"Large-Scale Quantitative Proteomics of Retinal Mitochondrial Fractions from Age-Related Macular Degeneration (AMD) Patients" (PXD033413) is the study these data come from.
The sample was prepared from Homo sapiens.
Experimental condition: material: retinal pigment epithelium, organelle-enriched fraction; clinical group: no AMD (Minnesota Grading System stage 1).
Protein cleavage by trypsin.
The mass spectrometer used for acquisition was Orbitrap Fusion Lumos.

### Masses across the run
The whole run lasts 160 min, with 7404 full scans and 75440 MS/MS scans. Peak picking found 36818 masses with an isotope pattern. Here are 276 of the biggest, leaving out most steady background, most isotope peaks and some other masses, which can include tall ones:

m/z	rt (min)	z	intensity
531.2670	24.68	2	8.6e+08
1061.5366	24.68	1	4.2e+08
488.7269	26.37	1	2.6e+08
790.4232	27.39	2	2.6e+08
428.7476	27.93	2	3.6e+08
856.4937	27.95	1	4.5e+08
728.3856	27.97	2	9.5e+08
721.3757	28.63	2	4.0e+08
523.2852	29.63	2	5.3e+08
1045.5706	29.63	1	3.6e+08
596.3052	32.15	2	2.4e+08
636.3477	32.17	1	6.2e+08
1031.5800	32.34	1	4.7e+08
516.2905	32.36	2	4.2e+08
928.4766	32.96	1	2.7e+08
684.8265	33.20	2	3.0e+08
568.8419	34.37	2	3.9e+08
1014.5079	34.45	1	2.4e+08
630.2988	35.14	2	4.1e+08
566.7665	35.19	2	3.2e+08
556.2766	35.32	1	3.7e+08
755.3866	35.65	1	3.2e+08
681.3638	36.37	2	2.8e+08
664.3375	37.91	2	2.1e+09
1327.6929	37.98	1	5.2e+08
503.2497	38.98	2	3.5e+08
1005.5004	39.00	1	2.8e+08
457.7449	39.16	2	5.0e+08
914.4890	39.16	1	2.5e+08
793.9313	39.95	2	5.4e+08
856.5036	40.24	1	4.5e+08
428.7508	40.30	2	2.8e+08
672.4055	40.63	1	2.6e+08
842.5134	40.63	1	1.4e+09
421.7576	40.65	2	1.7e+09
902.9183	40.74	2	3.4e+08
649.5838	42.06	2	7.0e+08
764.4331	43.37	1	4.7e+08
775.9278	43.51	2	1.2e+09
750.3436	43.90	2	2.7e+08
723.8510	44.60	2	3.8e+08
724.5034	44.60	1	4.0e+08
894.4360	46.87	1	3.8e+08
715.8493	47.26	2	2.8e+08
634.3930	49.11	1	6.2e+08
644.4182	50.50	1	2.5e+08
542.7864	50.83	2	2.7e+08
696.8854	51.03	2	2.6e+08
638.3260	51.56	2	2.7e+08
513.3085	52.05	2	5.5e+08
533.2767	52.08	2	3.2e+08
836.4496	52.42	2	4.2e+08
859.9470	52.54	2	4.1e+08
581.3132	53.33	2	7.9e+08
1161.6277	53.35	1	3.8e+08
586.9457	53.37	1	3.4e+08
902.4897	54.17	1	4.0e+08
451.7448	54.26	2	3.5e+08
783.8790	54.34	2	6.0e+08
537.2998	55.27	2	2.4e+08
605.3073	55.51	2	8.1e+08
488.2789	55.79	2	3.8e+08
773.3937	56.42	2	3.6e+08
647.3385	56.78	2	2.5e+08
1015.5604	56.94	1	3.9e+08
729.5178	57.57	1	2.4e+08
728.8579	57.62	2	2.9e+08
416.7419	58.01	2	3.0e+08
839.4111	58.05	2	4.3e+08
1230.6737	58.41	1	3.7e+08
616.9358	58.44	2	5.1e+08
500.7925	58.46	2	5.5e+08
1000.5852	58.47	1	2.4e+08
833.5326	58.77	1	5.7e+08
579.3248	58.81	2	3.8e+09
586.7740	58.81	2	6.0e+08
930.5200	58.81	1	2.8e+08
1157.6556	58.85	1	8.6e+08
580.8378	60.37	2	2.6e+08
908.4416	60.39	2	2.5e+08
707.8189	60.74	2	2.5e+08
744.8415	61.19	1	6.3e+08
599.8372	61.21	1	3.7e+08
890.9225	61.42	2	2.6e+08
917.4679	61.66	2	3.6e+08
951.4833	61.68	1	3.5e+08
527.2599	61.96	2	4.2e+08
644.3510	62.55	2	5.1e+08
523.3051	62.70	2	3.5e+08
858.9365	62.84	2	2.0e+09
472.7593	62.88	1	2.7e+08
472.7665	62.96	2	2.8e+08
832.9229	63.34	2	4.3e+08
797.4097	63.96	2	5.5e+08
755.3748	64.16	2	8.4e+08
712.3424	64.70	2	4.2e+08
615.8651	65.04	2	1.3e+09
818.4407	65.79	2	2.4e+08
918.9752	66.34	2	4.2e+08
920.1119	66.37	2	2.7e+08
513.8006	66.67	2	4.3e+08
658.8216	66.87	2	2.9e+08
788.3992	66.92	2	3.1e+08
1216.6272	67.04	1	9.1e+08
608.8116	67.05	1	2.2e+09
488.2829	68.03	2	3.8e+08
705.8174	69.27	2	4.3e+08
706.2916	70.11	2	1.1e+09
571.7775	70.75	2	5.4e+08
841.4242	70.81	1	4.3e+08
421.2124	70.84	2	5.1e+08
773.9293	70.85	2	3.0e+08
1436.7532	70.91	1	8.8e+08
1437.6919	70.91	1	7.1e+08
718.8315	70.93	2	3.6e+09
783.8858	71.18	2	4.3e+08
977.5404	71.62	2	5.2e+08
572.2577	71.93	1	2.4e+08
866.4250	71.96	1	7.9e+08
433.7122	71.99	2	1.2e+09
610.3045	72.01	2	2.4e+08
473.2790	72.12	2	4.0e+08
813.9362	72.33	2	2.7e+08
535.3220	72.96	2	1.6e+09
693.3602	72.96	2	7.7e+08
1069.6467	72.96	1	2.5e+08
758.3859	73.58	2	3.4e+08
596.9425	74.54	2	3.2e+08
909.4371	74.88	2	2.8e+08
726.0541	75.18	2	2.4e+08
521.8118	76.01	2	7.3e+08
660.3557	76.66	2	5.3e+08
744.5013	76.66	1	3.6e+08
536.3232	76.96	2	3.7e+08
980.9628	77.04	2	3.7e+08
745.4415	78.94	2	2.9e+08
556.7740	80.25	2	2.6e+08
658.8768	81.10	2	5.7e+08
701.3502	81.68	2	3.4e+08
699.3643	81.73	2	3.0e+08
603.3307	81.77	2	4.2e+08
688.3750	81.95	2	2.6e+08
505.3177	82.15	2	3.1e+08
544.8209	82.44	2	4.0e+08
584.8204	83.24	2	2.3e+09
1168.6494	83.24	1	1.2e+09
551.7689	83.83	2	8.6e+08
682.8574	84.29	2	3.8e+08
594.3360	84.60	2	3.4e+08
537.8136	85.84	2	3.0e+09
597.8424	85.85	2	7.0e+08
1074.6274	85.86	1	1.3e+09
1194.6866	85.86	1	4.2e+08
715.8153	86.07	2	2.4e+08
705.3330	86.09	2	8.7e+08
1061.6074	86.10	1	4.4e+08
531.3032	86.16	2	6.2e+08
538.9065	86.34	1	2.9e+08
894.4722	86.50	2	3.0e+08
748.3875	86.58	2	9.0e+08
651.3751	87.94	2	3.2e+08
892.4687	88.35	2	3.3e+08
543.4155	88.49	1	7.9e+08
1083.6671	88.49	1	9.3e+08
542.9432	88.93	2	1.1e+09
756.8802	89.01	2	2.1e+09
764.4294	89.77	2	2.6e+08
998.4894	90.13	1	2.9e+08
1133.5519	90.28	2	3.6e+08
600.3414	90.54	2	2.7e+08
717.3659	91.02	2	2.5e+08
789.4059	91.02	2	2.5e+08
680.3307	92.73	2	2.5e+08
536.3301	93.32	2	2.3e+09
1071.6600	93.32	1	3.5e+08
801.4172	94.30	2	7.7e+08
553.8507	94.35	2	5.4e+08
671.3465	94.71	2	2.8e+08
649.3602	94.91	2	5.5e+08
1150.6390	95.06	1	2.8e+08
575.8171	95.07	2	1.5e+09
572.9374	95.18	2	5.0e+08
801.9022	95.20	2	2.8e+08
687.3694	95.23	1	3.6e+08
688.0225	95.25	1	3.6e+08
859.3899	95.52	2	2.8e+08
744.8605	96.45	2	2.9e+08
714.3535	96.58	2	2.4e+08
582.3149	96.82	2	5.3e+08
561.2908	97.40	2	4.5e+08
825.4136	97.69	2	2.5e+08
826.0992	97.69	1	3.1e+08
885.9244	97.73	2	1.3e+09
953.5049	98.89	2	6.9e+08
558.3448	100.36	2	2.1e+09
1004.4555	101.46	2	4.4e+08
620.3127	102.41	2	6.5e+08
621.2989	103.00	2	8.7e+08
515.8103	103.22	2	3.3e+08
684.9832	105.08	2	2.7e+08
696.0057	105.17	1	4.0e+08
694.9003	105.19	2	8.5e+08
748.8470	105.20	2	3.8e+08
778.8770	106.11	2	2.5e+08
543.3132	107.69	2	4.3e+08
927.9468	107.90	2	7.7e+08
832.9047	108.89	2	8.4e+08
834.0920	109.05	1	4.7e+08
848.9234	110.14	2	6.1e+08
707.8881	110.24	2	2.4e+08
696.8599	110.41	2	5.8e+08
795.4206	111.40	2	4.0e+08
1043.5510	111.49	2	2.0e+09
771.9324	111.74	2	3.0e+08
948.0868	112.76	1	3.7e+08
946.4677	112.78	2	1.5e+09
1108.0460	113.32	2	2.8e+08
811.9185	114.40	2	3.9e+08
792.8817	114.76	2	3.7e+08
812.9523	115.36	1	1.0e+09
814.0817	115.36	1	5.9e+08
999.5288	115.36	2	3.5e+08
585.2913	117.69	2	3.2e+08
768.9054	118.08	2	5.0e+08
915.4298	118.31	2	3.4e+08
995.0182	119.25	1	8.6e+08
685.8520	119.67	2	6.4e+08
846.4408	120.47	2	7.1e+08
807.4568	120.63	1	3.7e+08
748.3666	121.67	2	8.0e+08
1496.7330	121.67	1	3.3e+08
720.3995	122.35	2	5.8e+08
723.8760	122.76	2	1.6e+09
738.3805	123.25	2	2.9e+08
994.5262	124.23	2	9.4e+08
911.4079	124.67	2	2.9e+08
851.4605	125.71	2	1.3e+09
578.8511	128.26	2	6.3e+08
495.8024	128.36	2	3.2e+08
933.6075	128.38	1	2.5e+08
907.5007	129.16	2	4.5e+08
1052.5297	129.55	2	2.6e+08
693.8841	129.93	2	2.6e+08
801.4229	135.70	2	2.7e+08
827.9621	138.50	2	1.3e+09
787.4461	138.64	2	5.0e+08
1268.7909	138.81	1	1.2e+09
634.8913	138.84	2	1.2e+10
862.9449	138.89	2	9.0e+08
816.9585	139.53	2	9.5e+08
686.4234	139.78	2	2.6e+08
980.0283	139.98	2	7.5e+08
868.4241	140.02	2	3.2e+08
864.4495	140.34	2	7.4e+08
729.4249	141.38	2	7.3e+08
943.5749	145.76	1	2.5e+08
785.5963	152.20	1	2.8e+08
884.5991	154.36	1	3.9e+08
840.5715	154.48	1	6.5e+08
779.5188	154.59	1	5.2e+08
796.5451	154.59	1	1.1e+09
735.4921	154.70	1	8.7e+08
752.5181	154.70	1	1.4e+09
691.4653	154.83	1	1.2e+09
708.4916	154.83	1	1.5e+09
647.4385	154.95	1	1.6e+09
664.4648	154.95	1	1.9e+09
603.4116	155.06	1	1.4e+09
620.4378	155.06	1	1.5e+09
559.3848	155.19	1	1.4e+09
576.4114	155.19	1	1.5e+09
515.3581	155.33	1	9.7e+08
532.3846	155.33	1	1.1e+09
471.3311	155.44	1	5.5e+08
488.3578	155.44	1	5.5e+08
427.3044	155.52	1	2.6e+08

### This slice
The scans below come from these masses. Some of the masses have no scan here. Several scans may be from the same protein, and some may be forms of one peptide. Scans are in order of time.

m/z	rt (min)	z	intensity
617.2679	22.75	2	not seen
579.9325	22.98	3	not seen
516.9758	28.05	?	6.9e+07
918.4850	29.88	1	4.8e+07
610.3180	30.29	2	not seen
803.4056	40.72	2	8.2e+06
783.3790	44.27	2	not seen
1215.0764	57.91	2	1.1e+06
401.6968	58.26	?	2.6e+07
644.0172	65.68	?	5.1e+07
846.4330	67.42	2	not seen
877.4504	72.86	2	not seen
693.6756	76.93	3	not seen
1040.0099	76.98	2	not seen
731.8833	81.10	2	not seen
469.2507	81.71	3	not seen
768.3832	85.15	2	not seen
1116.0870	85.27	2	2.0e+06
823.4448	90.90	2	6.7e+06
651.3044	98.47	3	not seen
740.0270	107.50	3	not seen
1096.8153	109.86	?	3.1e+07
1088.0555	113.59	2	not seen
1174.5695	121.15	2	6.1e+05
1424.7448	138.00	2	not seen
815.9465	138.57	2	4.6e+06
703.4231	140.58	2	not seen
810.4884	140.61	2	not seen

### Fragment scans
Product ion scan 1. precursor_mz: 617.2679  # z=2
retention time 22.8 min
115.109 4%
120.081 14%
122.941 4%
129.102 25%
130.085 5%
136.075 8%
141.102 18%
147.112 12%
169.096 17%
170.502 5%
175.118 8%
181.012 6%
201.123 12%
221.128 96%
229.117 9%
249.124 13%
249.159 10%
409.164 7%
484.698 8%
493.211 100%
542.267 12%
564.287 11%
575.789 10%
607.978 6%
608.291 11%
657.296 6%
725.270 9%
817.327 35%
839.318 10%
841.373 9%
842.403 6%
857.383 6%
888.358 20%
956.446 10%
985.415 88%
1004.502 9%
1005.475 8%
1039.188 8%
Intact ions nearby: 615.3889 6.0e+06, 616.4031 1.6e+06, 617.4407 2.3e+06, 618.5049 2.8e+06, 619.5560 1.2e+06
Peak labels:
y1 +K	147.112
y5	542.267
y6 +D	657.296
y7 +C[Carbamidomethyl]	817.327
y7^2+	409.164
y8 +A	888.358
y9 +P	985.415
y9^2+	493.211
b2 +TF	249.124
y1-H2O	129.102
y1-NH3	130.085
y9-NH3^2+	484.698
a2	221.128
int PA-CO	141.102
int PA	169.096
F immonium	120.081
Hits:
1. TFPAC[Carbamidomethyl]DGSHNK (0.99)

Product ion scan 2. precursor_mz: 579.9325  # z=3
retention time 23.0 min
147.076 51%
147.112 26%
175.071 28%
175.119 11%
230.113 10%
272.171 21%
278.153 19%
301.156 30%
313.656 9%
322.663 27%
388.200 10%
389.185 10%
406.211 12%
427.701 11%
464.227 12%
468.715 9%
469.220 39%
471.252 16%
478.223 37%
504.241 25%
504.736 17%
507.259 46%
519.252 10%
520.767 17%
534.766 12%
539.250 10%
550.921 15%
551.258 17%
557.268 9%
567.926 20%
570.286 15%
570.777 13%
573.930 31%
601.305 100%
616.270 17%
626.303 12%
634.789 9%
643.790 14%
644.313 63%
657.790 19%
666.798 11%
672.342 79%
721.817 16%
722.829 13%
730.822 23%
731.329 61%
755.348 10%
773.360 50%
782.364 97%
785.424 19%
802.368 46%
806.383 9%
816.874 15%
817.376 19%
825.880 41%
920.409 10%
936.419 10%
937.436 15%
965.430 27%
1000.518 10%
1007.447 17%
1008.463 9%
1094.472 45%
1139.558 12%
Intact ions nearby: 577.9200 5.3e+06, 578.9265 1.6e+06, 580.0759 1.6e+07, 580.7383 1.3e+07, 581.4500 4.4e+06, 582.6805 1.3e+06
Peak labels:
y1 +K	147.112
y2 +M	278.153
y3 +Q	406.211
y4 +T	507.259
y5 +H	644.313
y5^2+	322.663
y6 +E	773.360
y7 +Y	936.419
y7^2+	468.715
y13^2+	782.364
y14^2+ +S	825.880
y14^3+	550.921
b2 +SS	175.071
b5 +TSR	519.252
b7 +PD	731.329
b8 +A	802.368
b9 +Y	965.430
b10 +E	1094.472
b11^2+ +H	616.270
b12^2+ +T	666.798
b13^2+ +Q	730.822
y3-H2O	388.200
y3-NH3	389.185
y5-H2O	626.303
y5-H2O^2+	313.656
y6-H2O	755.348
y12-H2O^2+	722.829
y14-H2O^2+	816.874
b12-H2O^2+	657.790
b13-H2O^2+	721.817
a2	147.076
a9	937.436
prec-H2O^3+	573.930
int TQ	230.113
y14^3+ 13C	551.258
y14-H2O^2+ 13C	817.376
Hits:
1. SSTSRPDAYEHTQMK (0.99)
Looks chimeric with: KSNIHC[Carbamidomethyl]NTIAPNAGSR (3+), giving y1 175.119, y6 601.305, y7 672.342, y8 785.424, y10 1000.518, b10 1139.558

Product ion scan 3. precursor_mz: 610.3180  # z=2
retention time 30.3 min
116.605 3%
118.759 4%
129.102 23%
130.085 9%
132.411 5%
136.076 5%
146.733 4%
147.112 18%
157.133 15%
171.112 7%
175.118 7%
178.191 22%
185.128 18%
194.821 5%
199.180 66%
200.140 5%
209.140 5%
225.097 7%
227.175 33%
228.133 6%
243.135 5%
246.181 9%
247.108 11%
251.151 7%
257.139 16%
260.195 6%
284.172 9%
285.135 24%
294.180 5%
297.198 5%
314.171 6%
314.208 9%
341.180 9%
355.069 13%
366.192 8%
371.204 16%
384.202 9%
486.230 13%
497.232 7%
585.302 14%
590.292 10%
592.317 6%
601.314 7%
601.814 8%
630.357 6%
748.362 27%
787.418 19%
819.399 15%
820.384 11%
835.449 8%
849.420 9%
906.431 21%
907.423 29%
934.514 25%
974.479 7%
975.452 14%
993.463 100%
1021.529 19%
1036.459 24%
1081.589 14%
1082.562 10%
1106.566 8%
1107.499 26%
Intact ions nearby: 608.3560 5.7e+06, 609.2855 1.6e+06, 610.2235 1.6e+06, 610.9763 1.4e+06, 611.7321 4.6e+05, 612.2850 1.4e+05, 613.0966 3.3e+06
Peak labels:
y1 +K	147.112
y2 +H	284.172
y3 +S	371.204
y4 +D	486.230
y5 +V	585.302
y6 +Y	748.362
y7 +A	819.399
y8 +S	906.431
y9 +S	993.463
y9^2+	497.232
b2 +LL	227.175
b3 +S	314.208
y1-H2O	129.102
y1-NH3	130.085
y9-H2O	975.452
a2	199.180
prec-H2O^2+	601.314
int SH	225.097
Y immonium	136.076
prec-H2O^2+ 13C	601.814
Hits:
1. LLSSAYVDSHK (0.99)

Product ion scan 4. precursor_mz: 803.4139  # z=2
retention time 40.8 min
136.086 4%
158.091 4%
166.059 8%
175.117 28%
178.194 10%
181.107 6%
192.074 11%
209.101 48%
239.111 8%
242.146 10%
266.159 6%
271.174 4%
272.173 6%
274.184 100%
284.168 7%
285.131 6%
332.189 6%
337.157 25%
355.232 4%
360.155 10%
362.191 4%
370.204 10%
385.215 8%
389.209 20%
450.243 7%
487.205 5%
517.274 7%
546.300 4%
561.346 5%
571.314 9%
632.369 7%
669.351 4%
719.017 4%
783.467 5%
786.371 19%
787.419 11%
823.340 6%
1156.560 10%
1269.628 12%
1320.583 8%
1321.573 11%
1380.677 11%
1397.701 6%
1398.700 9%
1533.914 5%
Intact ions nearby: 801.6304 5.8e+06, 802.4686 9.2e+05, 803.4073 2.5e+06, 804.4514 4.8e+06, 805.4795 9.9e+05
Peak labels:
y2 +HK	284.168
y3 +T	385.215
y5 +SV	571.314
y7 +IV	783.467
y10 +EED	1156.560
y12 +QL	1397.701
b2 +AH	209.101
b3 +Q	337.157
b4 +L	450.243
b7 +EED	823.340
y2-H2O	266.159
y12-NH3	1380.677
a2	181.107
y12 13C	1398.700
Hits:
1. AHQLEEDIVSVTHK (0.99)

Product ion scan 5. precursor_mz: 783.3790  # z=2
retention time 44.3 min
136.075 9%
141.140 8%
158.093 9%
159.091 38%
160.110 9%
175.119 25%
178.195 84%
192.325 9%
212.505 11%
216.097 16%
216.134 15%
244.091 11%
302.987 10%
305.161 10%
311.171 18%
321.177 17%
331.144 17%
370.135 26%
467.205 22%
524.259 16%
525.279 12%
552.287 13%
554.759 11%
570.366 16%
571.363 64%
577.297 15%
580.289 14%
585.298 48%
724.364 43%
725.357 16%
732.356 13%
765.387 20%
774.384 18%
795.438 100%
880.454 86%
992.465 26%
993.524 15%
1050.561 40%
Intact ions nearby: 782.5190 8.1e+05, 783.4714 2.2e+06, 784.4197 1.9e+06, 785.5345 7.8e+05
Peak labels:
y3 +SSK	321.177
y5 +QQ	577.297
y6 +F	724.364
y8 +GV	880.454
y10 +GI	1050.561
b2 +QS	216.097
y2-H2O	216.134
b4-NH3	370.135
prec-H2O^2+	774.384
int GEG	244.091
Hits:
1. QSNGEGIGVFQQSSK (0.99)

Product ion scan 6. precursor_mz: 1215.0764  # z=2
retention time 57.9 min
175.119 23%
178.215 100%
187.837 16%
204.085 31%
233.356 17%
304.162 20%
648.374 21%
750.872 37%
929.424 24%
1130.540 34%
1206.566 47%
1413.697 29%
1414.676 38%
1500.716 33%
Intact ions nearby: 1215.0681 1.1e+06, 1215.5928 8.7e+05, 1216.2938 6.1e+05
Peak labels:
y1 +R	175.119
y2 +E	304.162
y9	1130.540
y12 +VRD	1500.716
y12^2+	750.872
b8	929.424
prec-NH3^2+	1206.566
Hits:
1. GKEEELQDVRDQLEQAQEER (0.60)
2. other (0.40)

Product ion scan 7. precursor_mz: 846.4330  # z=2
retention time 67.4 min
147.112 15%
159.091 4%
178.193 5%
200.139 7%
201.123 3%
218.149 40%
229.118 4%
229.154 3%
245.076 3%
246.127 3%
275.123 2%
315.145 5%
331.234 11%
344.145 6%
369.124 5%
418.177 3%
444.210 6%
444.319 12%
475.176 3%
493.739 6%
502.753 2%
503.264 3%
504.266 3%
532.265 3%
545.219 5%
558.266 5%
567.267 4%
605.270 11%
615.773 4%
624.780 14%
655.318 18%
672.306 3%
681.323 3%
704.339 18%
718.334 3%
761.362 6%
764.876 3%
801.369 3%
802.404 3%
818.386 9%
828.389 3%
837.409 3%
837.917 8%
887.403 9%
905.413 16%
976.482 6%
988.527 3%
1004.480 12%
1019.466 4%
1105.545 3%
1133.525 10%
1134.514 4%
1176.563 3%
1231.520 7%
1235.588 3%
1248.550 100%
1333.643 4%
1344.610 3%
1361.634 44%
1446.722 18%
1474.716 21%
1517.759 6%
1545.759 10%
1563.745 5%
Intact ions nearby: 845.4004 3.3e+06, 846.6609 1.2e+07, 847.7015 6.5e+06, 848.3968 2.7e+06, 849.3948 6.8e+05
Peak labels:
y1 +K	147.112
y2 +A	218.149
y3 +I	331.234
y4 +L	444.319
y10	988.527
b5	605.270
b6 +V	704.339
b7 +G	761.362
b8 +G	818.386
b9 +S	905.413
b10 +V	1004.480
b11 +E	1133.525
b11^2+	567.267
b12 +D	1248.550
b12^2+	624.780
b13 +L	1361.634
b13^2+	681.323
b14 +I	1474.716
b15 +A	1545.759
y2-H2O	200.139
y2-NH3	201.123
y15-H2O	1517.759
b9-H2O	887.403
b9-H2O^2+	444.210
b10-H2O^2+	493.739
b11-H2O^2+	558.266
b12-NH3	1231.520
b12-H2O^2+	615.773
b13-NH3	1344.610
b15-NH3^2+	764.876
a10	976.482
a13	1333.643
a14	1446.722
prec-NH3^2+	837.917
int EV	229.118
int ED	245.076
int VED	344.145
Hits:
1. RTMSEVGGSVEDLIAK (0.99)

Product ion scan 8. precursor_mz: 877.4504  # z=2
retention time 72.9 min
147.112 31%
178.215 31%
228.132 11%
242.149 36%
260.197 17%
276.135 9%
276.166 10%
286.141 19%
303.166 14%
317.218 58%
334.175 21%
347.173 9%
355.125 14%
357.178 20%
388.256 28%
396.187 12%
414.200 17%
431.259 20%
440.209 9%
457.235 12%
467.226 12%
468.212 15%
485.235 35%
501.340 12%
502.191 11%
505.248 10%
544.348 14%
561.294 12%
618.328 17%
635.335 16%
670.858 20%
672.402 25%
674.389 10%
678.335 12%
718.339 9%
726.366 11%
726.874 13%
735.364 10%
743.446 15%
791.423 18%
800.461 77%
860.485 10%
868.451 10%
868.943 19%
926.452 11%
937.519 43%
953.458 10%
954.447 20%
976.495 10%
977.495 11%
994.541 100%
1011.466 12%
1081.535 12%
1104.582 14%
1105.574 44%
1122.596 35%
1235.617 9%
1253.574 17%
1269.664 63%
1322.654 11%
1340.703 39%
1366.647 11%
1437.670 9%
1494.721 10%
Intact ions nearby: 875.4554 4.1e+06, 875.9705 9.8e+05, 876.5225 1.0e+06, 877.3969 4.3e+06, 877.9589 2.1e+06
Peak labels: -
Hits: unidentified

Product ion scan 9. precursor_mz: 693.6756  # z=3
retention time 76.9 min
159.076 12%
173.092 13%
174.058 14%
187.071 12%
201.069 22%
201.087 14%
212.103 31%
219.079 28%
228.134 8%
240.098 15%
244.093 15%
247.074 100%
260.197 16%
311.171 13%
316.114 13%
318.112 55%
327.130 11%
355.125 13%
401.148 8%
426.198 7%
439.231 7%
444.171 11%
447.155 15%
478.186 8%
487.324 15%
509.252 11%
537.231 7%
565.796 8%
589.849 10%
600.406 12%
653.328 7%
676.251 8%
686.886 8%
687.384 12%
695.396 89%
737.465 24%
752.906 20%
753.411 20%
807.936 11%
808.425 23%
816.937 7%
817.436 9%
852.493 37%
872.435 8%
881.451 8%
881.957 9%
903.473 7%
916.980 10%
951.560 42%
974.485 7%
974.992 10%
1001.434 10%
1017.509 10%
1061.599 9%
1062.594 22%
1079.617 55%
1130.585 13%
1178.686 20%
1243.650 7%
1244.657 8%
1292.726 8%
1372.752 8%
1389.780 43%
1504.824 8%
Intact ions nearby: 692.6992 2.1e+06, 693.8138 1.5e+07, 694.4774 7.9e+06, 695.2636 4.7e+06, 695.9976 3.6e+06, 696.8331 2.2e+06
Peak labels:
y2 +LK	260.197
y4 +NL	487.324
y5 +L	600.406
y6 +H	737.465
y7 +D	852.493
y8 +V	951.560
y9 +Q	1079.617
y10 +V	1178.686
y10^2+	589.849
y11 +N	1292.726
y12 +P	1389.780
y12^2+	695.396
y13 +D	1504.824
y13^2+	752.906
y14^2+ +Q	816.937
y15^2+ +E	881.451
y16^2+ +A	916.980
y17^2+ +D	974.485
b2 +MD	247.074
b3 +A	318.112
b4 +E	447.155
y9-H2O	1061.599
y9-NH3	1062.594
y12-NH3	1372.752
y12-NH3^2+	686.886
y14-H2O^2+	807.936
y14-NH3^2+	808.425
a2	219.079
int DA-CO	159.076
int AE-CO	173.092
int DA	187.071
int AE	201.087
int PN	212.103
int VQ	228.134
int QD	244.093
int PNV	311.171
int DAE	316.114
int DPN	327.130
int DPNV	426.198
int PNVQ	439.231
int DAEQ	444.171
int PNVQVD	653.328
y12-NH3^2+ 13C	687.384
y13^2+ 13C	753.411
y14^2+ 13C	817.436
y15^2+ 13C	881.957
y17^2+ 13C	974.992
Hits:
1. MDAEQDPNVQVDHLNLLK (0.99)

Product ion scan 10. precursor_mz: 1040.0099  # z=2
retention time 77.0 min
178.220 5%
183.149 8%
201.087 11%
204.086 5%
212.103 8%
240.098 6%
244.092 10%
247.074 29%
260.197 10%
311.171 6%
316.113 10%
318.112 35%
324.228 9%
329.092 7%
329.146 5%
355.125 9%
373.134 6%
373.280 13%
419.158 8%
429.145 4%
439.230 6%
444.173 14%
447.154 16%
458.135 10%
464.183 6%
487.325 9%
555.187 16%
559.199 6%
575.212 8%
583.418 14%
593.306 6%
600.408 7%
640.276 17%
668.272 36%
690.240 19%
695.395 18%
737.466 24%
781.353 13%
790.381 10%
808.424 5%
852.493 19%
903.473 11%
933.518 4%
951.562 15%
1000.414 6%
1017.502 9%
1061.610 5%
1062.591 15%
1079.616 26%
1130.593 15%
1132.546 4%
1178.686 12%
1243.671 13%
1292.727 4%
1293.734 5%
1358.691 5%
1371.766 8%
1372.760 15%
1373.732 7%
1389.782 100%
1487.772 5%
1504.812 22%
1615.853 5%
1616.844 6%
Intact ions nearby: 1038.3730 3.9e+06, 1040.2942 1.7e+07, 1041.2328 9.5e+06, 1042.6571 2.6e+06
Same neutral mass as scan 9, at another charge and at about the same time. The peaks in common include that scan's y7, y8, y9, y10, y11, y12, y12^2+ and y13.
Peak labels:
y2 +LK	260.197
y3 +L	373.280
y4 +N	487.325
y5 +L	600.408
y6 +H	737.466
y7 +D	852.493
y8 +V	951.562
y9 +Q	1079.616
y10 +V	1178.686
y11 +N	1292.727
y12 +P	1389.782
y12^2+	695.395
y13 +D	1504.812
b2 +MD	247.074
b3 +A	318.112
b4 +E	447.154
b5 +Q	575.212
b6 +D	690.240
y9-H2O	1061.610
y9-NH3	1062.591
y12-H2O	1371.766
y12-NH3	1372.760
y13-NH3	1487.772
y14-NH3	1615.853
y14-NH3^2+	808.424
b4-H2O	429.145
a4	419.158
int AE	201.087
int PN	212.103
int QD	244.092
int PNV	311.171
int DAE	316.113
int AEQ	329.146
int EQD-H2O	355.125
int EQD	373.134
int PNVQ	439.230
int DAEQ	444.173
y11 13C	1293.734
y14-NH3 13C	1616.844
Hits:
1. MDAEQDPNVQVDHLNLLK (0.99)

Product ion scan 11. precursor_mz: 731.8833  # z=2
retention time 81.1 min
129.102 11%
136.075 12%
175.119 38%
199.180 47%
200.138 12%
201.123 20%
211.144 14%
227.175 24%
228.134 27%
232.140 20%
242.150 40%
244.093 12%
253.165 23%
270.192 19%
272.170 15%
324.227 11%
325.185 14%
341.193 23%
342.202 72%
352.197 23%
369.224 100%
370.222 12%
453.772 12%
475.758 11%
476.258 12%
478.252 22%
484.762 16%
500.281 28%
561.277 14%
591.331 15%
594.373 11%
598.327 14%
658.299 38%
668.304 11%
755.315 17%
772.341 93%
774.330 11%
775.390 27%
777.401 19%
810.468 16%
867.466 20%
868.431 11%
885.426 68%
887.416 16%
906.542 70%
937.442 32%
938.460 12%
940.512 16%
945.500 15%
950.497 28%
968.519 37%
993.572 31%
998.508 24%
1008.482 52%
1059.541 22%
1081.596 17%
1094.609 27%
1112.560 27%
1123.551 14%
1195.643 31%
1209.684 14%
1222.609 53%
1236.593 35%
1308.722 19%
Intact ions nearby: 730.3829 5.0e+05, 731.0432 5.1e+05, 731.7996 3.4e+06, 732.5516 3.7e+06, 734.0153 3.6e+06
Peak labels:
y2 +H[Carbamidomethyl]K	341.193
y3 +H	478.252
y4 +I	591.331
y6 +C[Carbamidomethyl]W	937.442
y7 +A	1008.482
y9 +DI	1236.593
b2 +LL	227.175
b3 +D	342.202
y1-H2O	129.102
a2	199.180
Hits:
1. LLDIAC[Carbamidomethyl]WIHH[Carbamidomethyl]K (0.75)
2. other (0.25)

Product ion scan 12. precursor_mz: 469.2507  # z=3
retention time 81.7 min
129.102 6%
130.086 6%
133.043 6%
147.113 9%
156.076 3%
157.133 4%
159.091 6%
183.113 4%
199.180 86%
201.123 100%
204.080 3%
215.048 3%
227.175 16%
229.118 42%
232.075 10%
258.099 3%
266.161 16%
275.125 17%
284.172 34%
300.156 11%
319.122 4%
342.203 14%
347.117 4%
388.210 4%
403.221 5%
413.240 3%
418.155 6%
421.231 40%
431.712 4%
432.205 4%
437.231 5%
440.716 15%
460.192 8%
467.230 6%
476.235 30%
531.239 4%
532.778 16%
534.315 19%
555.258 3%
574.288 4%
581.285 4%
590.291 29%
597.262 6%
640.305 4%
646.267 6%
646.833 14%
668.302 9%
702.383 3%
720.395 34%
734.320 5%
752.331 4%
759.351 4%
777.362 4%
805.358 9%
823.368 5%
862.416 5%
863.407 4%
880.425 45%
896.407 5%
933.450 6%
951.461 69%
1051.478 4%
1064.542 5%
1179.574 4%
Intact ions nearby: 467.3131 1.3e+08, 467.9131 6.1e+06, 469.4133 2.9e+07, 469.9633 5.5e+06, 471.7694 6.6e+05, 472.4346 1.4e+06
Peak labels:
y1 +K	147.113
y2 +H	284.172
y3 +H	421.231
y4 +I	534.315
y5 +W	720.395
y6 +C[Carbamidomethyl]	880.425
y6^2+	440.716
y7 +A	951.461
y7^2+	476.235
y8 +I	1064.542
y8^2+	532.778
y9 +D	1179.574
y9^2+	590.291
y10^2+ +L	646.833
b2 +LL	227.175
b3 +D	342.203
y1-H2O	129.102
y1-NH3	130.086
y2-H2O	266.161
y3-H2O	403.221
y6-NH3	863.407
y6-NH3^2+	432.205
y9-H2O^2+	581.285
a2	199.180
int LD-CO	201.123
int AC[Carbamidomethyl]-CO	204.080
int LD	229.118
int AC[Carbamidomethyl]	232.075
int HH	275.125
int DIA	300.156
int C[Carbamidomethyl]W-CO	319.122
int C[Carbamidomethyl]W	347.117
int IHH	388.210
int LDIA	413.240
int AC[Carbamidomethyl]W	418.155
int WIH	437.231
int IAC[Carbamidomethyl]W	531.239
int WIHH	574.288
int C[Carbamidomethyl]WIH	597.262
C(cam) immonium	133.043
W immonium	159.091
Hits:
1. LLDIAC[Carbamidomethyl]WIHHK (0.99)

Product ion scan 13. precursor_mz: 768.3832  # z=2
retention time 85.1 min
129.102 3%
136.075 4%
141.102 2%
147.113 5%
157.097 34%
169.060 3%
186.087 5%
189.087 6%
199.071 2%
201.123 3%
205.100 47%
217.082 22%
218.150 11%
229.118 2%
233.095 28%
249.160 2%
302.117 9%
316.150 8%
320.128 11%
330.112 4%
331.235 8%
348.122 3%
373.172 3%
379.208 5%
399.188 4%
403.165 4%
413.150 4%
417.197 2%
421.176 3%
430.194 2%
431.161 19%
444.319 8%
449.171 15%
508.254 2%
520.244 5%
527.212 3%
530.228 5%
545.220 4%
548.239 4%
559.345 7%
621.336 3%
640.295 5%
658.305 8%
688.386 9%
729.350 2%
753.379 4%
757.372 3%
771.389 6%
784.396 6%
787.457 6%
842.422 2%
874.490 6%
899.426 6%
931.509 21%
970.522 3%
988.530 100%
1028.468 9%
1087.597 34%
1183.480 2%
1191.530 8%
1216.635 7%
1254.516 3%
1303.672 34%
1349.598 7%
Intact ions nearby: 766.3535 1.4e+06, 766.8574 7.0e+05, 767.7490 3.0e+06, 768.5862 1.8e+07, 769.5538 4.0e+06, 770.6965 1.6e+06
Relative to scan 7, this peptide measures about 156.10 Da lighter. Recurring here: scan 7's y1, y2, y3, y4 and y10. Shifted by that mass: scan 7's b5 to 449.171 (b4 here), b6 to 548.239 (b5 here).
Peak labels:
y1 +K	147.113
y2 +A	218.150
y3 +I	331.235
y4 +L	444.319
y5 +D	559.345
y6 +E	688.386
y7 +V	787.457
y8 +S	874.490
y9 +G	931.509
y10 +G	988.530
y11 +V	1087.597
y12 +E	1216.635
y13 +S	1303.672
b2 +TM	233.095
b3 +S	320.128
b4 +E	449.171
b5 +V	548.239
y1-H2O	129.102
y2-NH3	201.123
y10-H2O	970.522
b3-H2O	302.117
b4-H2O	431.161
b5-H2O	530.228
a2	205.100
a4	421.176
a5	520.244
int VG	157.097
int SE-CO	189.087
int SE-H2O	199.071
int SE	217.082
int EV	229.118
int SEV	316.150
int MSE-H2O	330.112
int MSE	348.122
int SEVG	373.172
Hits:
1. TMSEVGGSVEDLIAK (0.99)

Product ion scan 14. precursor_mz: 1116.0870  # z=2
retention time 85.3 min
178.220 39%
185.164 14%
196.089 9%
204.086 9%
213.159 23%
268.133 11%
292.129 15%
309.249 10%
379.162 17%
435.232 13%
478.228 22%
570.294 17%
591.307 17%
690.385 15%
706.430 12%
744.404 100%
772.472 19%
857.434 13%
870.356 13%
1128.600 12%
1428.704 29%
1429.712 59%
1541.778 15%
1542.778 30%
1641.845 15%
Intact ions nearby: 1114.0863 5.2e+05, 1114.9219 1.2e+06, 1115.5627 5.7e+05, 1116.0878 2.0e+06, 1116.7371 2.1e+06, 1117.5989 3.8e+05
Peak labels:
y6	744.404
y13	1428.704
y14 +I	1541.778
b2 +IV	213.159
b5 +SYQ	591.307
b6 +V	690.385
a2	185.164
int SYQ	379.162
int PSHL	435.232
int VSYQ	478.228
Hits:
1. IVSYQVIGEDNVAVPSHLYK (0.90)

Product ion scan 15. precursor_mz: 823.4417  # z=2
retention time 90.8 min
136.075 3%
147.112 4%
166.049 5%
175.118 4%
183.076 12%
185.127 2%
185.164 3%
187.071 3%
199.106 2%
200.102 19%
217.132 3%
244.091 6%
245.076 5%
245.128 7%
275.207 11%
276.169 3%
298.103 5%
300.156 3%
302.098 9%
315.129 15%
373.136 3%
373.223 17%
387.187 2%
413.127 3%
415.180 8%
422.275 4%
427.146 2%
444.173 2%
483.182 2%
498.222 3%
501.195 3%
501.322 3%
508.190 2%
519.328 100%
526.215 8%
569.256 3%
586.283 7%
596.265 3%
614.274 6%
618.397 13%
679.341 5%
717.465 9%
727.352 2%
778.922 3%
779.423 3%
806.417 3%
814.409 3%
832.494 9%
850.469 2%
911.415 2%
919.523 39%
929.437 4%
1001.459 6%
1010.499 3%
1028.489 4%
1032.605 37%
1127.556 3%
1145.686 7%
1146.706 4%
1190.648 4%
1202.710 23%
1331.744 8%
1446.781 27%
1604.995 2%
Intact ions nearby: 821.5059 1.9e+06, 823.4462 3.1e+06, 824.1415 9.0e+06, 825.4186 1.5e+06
Peak labels:
y1 +K	147.112
y5	618.397
y6 +V	717.465
y7 +D	832.494
y9 +SL	1032.605
y11 +LE[Carbamidomethyl]	1331.744
b2 +EN	244.091
b3 +A	315.129
b5 +LE[Carbamidomethyl]	614.274
b8 +SLD	929.437
b9 +V	1028.489
b3-NH3	298.103
b5-H2O	596.265
b8-H2O	911.415
a5	586.283
int PFK	373.223
int LE[Carbamidomethyl]S	387.187
Hits:
1. ENALE[Carbamidomethyl]SLDVPFKVK (0.25)
2. ENALSE[Carbamidomethyl]LDVPFKVK (0.15)
3. other (0.60)
The peaks leave doubt about the order of one residue pair.

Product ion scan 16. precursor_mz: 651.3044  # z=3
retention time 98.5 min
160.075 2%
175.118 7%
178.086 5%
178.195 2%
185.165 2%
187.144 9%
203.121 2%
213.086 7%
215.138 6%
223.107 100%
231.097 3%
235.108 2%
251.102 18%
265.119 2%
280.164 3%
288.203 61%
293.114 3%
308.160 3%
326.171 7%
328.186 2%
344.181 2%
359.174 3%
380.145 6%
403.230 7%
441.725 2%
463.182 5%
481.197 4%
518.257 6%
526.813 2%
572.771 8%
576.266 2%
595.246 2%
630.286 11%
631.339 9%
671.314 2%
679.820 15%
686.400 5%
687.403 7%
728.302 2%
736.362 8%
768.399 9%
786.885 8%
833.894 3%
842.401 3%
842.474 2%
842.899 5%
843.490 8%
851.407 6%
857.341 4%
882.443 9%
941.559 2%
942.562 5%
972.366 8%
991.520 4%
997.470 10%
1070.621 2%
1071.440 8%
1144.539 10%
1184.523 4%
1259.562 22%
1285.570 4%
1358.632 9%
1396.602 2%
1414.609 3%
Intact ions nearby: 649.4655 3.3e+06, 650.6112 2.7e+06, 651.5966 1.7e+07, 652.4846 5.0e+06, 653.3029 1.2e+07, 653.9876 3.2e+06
Peak labels:
y1 +R	175.118
y2 +I	288.203
y3 +D	403.230
y4 +D	518.257
y5 +L	631.339
y6 +H	768.399
y7 +N	882.443
y7^2+	441.725
y8 +D	997.470
y9 +F	1144.539
y9^2+	572.771
y10 +D	1259.562
y10^2+	630.286
y11 +V	1358.632
y11^2+	679.820
y12^2+ +L	736.362
y13^2+ +T	786.885
y14^2+ +E	851.407
b2 +SY	251.102
b3 +E	380.145
b4 +T	481.197
y14-H2O^2+	842.401
y14-NH3^2+	842.899
b4-H2O	463.182
b5-H2O	576.266
a2	223.107
int TL-CO	187.144
int ET-H2O	213.086
int TL	215.138
int ET	231.097
int YE-CO	265.119
int YE	293.114
int ETL-H2O	326.171
int LVD	328.186
int ETL	344.181
Hits:
1. SYETLVDFDNHLDDIR (0.99)

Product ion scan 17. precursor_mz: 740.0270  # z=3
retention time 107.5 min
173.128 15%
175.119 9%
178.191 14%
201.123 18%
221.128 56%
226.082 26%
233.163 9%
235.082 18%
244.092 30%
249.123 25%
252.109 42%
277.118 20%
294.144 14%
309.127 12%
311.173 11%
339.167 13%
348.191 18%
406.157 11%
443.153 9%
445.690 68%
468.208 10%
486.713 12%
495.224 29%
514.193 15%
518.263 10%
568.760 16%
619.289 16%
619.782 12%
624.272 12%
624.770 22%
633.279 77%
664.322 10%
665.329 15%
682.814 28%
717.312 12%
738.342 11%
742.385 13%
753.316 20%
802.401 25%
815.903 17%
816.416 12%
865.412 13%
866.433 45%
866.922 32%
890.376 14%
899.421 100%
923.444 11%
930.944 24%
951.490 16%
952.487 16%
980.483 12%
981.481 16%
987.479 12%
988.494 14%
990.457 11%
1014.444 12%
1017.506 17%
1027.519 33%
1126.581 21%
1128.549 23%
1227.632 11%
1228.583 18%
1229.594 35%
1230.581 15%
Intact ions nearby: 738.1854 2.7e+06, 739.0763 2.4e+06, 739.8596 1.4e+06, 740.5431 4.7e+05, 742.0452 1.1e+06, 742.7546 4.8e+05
Peak labels:
y1 +R	175.119
y7	899.421
y8 +K	1027.519
y9 +V	1126.581
y12^2+ +EEV	742.385
y13^2+ +F	815.903
y14^2+ +T	866.433
y15^2+ +E	930.944
y16^2+ +L	987.479
b2 +EN	244.092
b2-H2O	226.082
b3-H2O	339.167
b4-H2O	468.208
b6-NH3	717.312
int FEE	406.157
Hits:
1. ENLETFEEVVKPMMEHVR at M+1 (0.99)

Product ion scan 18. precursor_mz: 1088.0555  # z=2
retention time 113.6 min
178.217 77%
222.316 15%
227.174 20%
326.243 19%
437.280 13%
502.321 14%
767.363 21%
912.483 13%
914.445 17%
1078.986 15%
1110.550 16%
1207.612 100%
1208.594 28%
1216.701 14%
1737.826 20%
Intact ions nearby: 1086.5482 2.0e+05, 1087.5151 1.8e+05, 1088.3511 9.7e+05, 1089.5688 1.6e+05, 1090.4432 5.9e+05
Peak labels:
y6	767.363
y7 +F	914.445
y9 +PV	1110.550
y10 +P	1207.612
b2 +IL	227.174
b3 +V	326.243
Hits:
1. ILVIDANDNPPVFSQDVYR (0.90)

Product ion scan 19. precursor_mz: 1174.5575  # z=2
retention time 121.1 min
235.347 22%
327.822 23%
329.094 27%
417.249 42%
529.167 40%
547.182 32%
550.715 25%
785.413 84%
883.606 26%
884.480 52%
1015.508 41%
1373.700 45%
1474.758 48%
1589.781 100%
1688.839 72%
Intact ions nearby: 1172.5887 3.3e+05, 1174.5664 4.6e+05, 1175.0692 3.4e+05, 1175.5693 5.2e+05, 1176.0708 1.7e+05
Peak labels:
y3 +E[Methyl]VR	417.249
y7	785.413
y8 +V	884.480
y9 +M	1015.508
y13	1373.700
y14 +T	1474.758
y15 +D	1589.781
y16 +V	1688.839
b5	547.182
b3-H2O	329.094
b5-H2O	529.167
Hits:
1. EGC[Carbamidomethyl]EAIVDTGTSLMVGPVDE[Methyl]VR (0.25)
2. EGC[Carbamidomethyl]EAIVDTGTSLMVGPVDEVR[Methyl] (0.10)
3. EGC[Carbamidomethyl]EAIVDTGTSLMVGPVD[Methyl]EVR (0.05)
4. other (0.60)
These differ only in where the modification sits.

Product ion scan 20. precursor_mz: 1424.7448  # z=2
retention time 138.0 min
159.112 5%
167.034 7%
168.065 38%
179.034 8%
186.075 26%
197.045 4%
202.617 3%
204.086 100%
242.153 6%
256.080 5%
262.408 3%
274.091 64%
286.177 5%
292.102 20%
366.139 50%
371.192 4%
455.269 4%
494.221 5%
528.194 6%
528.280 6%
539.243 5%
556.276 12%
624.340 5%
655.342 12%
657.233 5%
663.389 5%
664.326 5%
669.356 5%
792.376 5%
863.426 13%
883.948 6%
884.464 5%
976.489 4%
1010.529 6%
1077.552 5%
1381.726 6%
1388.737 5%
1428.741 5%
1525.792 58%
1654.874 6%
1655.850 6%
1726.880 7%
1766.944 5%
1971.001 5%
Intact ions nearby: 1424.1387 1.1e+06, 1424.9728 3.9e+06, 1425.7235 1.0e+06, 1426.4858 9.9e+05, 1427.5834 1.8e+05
Peak labels:
y7	664.326
y8 +Q	792.376
y9 +A	863.426
y10 +I	976.489
y14	1428.741
y15 +P	1525.792
b2 +IQ	242.153
b3 +E	371.192
b5 +NA	556.276
b6 +L	669.356
b9 +PLM	1010.529
b5-NH3	539.243
a5	528.280
int LPLM	455.269
Hits:
1. IQENALPLMLAEPPQNLIAQSQSGTGK (0.90)

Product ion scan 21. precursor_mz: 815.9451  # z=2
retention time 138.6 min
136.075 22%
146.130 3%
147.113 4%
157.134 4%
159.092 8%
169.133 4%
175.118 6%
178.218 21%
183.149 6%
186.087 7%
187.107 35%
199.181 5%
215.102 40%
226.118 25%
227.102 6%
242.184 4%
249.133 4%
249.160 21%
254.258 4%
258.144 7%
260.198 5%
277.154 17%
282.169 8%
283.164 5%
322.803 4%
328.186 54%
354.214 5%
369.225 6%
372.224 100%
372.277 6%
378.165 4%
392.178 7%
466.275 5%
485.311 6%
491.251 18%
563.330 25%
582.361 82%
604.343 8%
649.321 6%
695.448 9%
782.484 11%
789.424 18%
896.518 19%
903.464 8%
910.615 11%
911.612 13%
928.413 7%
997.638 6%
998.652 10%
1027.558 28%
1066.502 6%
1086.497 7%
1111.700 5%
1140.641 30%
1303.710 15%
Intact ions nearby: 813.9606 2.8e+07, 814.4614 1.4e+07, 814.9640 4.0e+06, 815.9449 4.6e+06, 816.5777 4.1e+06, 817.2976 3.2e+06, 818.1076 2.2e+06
Peak labels:
y1 +K	147.113
y3 +PQ	372.224
y4 +L	485.311
y5 +P	582.361
y6 +I	695.448
y7 +S	782.484
y8 +N	896.518
y9 +M	1027.558
y10 +L	1140.641
y11 +Y	1303.710
b2 +DV	215.102
b3 +L	328.186
b4 +Y	491.251
b5 +L	604.343
y2-NH3	258.144
y3-H2O	354.214
a2	187.107
int PQ	226.118
int LY-CO	249.160
int LY	277.154
Y immonium	136.075
Hits:
1. DVLYLMNSIPLPQK (0.99)

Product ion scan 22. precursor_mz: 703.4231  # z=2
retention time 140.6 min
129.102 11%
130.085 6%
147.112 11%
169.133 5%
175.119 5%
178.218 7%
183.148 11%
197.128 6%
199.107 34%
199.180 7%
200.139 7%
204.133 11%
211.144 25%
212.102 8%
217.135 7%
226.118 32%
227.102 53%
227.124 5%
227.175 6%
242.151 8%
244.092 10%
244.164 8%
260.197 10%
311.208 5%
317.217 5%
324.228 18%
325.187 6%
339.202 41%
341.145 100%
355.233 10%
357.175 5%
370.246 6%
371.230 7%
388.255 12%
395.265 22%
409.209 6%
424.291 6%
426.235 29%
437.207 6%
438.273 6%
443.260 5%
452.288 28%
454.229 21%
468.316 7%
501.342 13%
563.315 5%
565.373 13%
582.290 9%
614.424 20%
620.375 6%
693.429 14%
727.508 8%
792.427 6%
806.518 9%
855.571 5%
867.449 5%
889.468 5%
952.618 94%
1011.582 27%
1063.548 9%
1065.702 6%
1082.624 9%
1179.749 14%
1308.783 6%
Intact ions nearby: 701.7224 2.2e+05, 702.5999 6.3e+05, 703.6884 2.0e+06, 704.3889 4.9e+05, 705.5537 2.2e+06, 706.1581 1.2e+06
Peak labels:
y1 +K	147.112
y2 +L	260.197
y3 +Q	388.255
y4 +L	501.342
y5 +L	614.424
y6 +I	727.508
y7 +Q	855.571
y8 +P	952.618
y9 +L	1065.702
y10 +N	1179.749
y11 +E	1308.783
b2 +PE	227.102
b3 +N	341.145
b4 +L	454.229
b7 +PQI	792.427
y1-H2O	129.102
y1-NH3	130.085
y3-H2O	370.246
y3-NH3	371.230
b4-NH3	437.207
a2	199.107
a4	426.235
int LP-CO	183.148
int IL-CO	199.180
int LP	211.144
int PQ	226.118
int IL	227.175
int QI	242.151
int EN	244.092
int NLP	325.187
int LPQ	339.202
int QIL	355.233
int ENL	357.175
int LPQI	452.288
int QILL	468.316
int PQILL	565.373
int PQILLQ	693.429
Hits:
1. PENLPQILLQLK (0.99)

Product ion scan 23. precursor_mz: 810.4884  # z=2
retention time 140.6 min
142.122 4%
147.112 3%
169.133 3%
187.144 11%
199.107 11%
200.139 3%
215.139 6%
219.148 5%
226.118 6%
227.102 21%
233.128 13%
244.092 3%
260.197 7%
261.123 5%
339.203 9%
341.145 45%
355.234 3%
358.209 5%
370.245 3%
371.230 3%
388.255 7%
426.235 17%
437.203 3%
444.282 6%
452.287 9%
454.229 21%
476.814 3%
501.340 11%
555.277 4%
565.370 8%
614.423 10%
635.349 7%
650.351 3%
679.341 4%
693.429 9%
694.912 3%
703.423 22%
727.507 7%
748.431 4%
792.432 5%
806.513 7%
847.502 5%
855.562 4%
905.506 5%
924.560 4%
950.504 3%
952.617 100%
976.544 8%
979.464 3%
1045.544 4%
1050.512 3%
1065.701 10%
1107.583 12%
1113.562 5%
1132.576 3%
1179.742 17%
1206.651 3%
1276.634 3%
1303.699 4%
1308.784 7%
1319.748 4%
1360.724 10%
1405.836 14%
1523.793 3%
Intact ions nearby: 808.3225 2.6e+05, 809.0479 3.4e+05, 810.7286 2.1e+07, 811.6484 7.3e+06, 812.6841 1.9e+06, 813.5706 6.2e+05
Relative to scan 22, this peptide measures about 214.13 Da heavier. The peaks in common include scan 22's y4, y5, y6, y7, y8, y9, y10 and y11. Shifted by that mass: scan 22's b3 to 555.277 (b5 here).
Peak labels:
y1 +K	147.112
y2 +L	260.197
y3 +Q	388.255
y4 +L	501.340
y5 +L	614.423
y6 +I	727.507
y7 +Q	855.562
y8 +P	952.617
y8^2+	476.814
y9 +L	1065.701
y10 +N	1179.742
y11 +E	1308.784
y12 +P	1405.836
y12^2+	703.423
b2 +IT	215.139
b5 +PEN	555.277
y3-H2O	370.245
y3-NH3	371.230
y12-NH3^2+	694.912
b6-H2O	650.351
a2	187.144
int TP	199.107
int PQ	226.118
int PE	227.102
int EN	244.092
int LPQ	339.203
int PEN	341.145
int QIL	355.234
int LPQI	452.287
int PENL	454.229
int PQILL	565.370
int PENLPQ	679.341
int PQILLQ	693.429
Hits:
1. ITPENLPQILLQLK (0.99)

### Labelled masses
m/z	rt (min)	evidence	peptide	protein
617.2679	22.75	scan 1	TFPAC[Carbamidomethyl]DGSHNK	CISD2
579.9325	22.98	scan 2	SSTSRPDAYEHTQMK	BCAP29
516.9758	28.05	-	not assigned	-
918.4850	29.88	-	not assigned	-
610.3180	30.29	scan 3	LLSSAYVDSHK	MRPS27
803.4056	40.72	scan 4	AHQLEEDIVSVTHK	TAX1BP1
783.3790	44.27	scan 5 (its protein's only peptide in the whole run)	QSNGEGIGVFQQSSK	SLC15A4 (rests on one peptide)
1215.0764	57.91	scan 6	GKEEELQDVRDQLEQAQEER (uncertain)	GRIPAP1, if the peptide is right
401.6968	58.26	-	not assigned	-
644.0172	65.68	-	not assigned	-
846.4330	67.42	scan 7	RTMSEVGGSVEDLIAK	CTSD
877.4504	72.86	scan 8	not assigned	-
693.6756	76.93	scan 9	MDAEQDPNVQVDHLNLLK	NUCB1
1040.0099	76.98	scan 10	MDAEQDPNVQVDHLNLLK	NUCB1
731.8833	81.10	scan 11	LLDIAC[Carbamidomethyl]WIHH[Carbamidomethyl]K (uncertain)	CTSD, if the peptide is right
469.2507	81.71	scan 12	LLDIAC[Carbamidomethyl]WIHHK	CTSD
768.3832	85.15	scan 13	TMSEVGGSVEDLIAK	CTSD
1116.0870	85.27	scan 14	IVSYQVIGEDNVAVPSHLYK	EXOG
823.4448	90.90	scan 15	ENALE[Carbamidomethyl]SLDVPFKVK (only a guess)	-
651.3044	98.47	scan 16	SYETLVDFDNHLDDIR	EMC8
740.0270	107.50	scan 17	ENLETFEEVVKPMMEHVR at M+1	TSC1
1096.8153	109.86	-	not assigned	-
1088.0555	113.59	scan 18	ILVIDANDNPPVFSQDVYR	PCDHGB7
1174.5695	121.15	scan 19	EGC[Carbamidomethyl]EAIVDTGTSLMVGPVDE[Methyl]VR (only a guess)	CTSD, if the peptide is right
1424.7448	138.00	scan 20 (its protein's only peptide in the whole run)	IQENALPLMLAEPPQNLIAQSQSGTGK	DDX19B (rests on one peptide)
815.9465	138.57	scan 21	DVLYLMNSIPLPQK	VPS13C
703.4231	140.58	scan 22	PENLPQILLQLK	MATR3
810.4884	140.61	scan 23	ITPENLPQILLQLK	MATR3

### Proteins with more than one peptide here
- Scans 7, 12 and 13: 3 peptides of Cathepsin D (CTSD, P07339). These scans cover residues 34-49 and 112-122 of its 412 residues. Scans 11 and 19 may belong here too.
- Scans 22 and 23: 2 peptides of Matrin-3 (MATR3, P43243). These scans cover residues 133-146 of its 847 residues.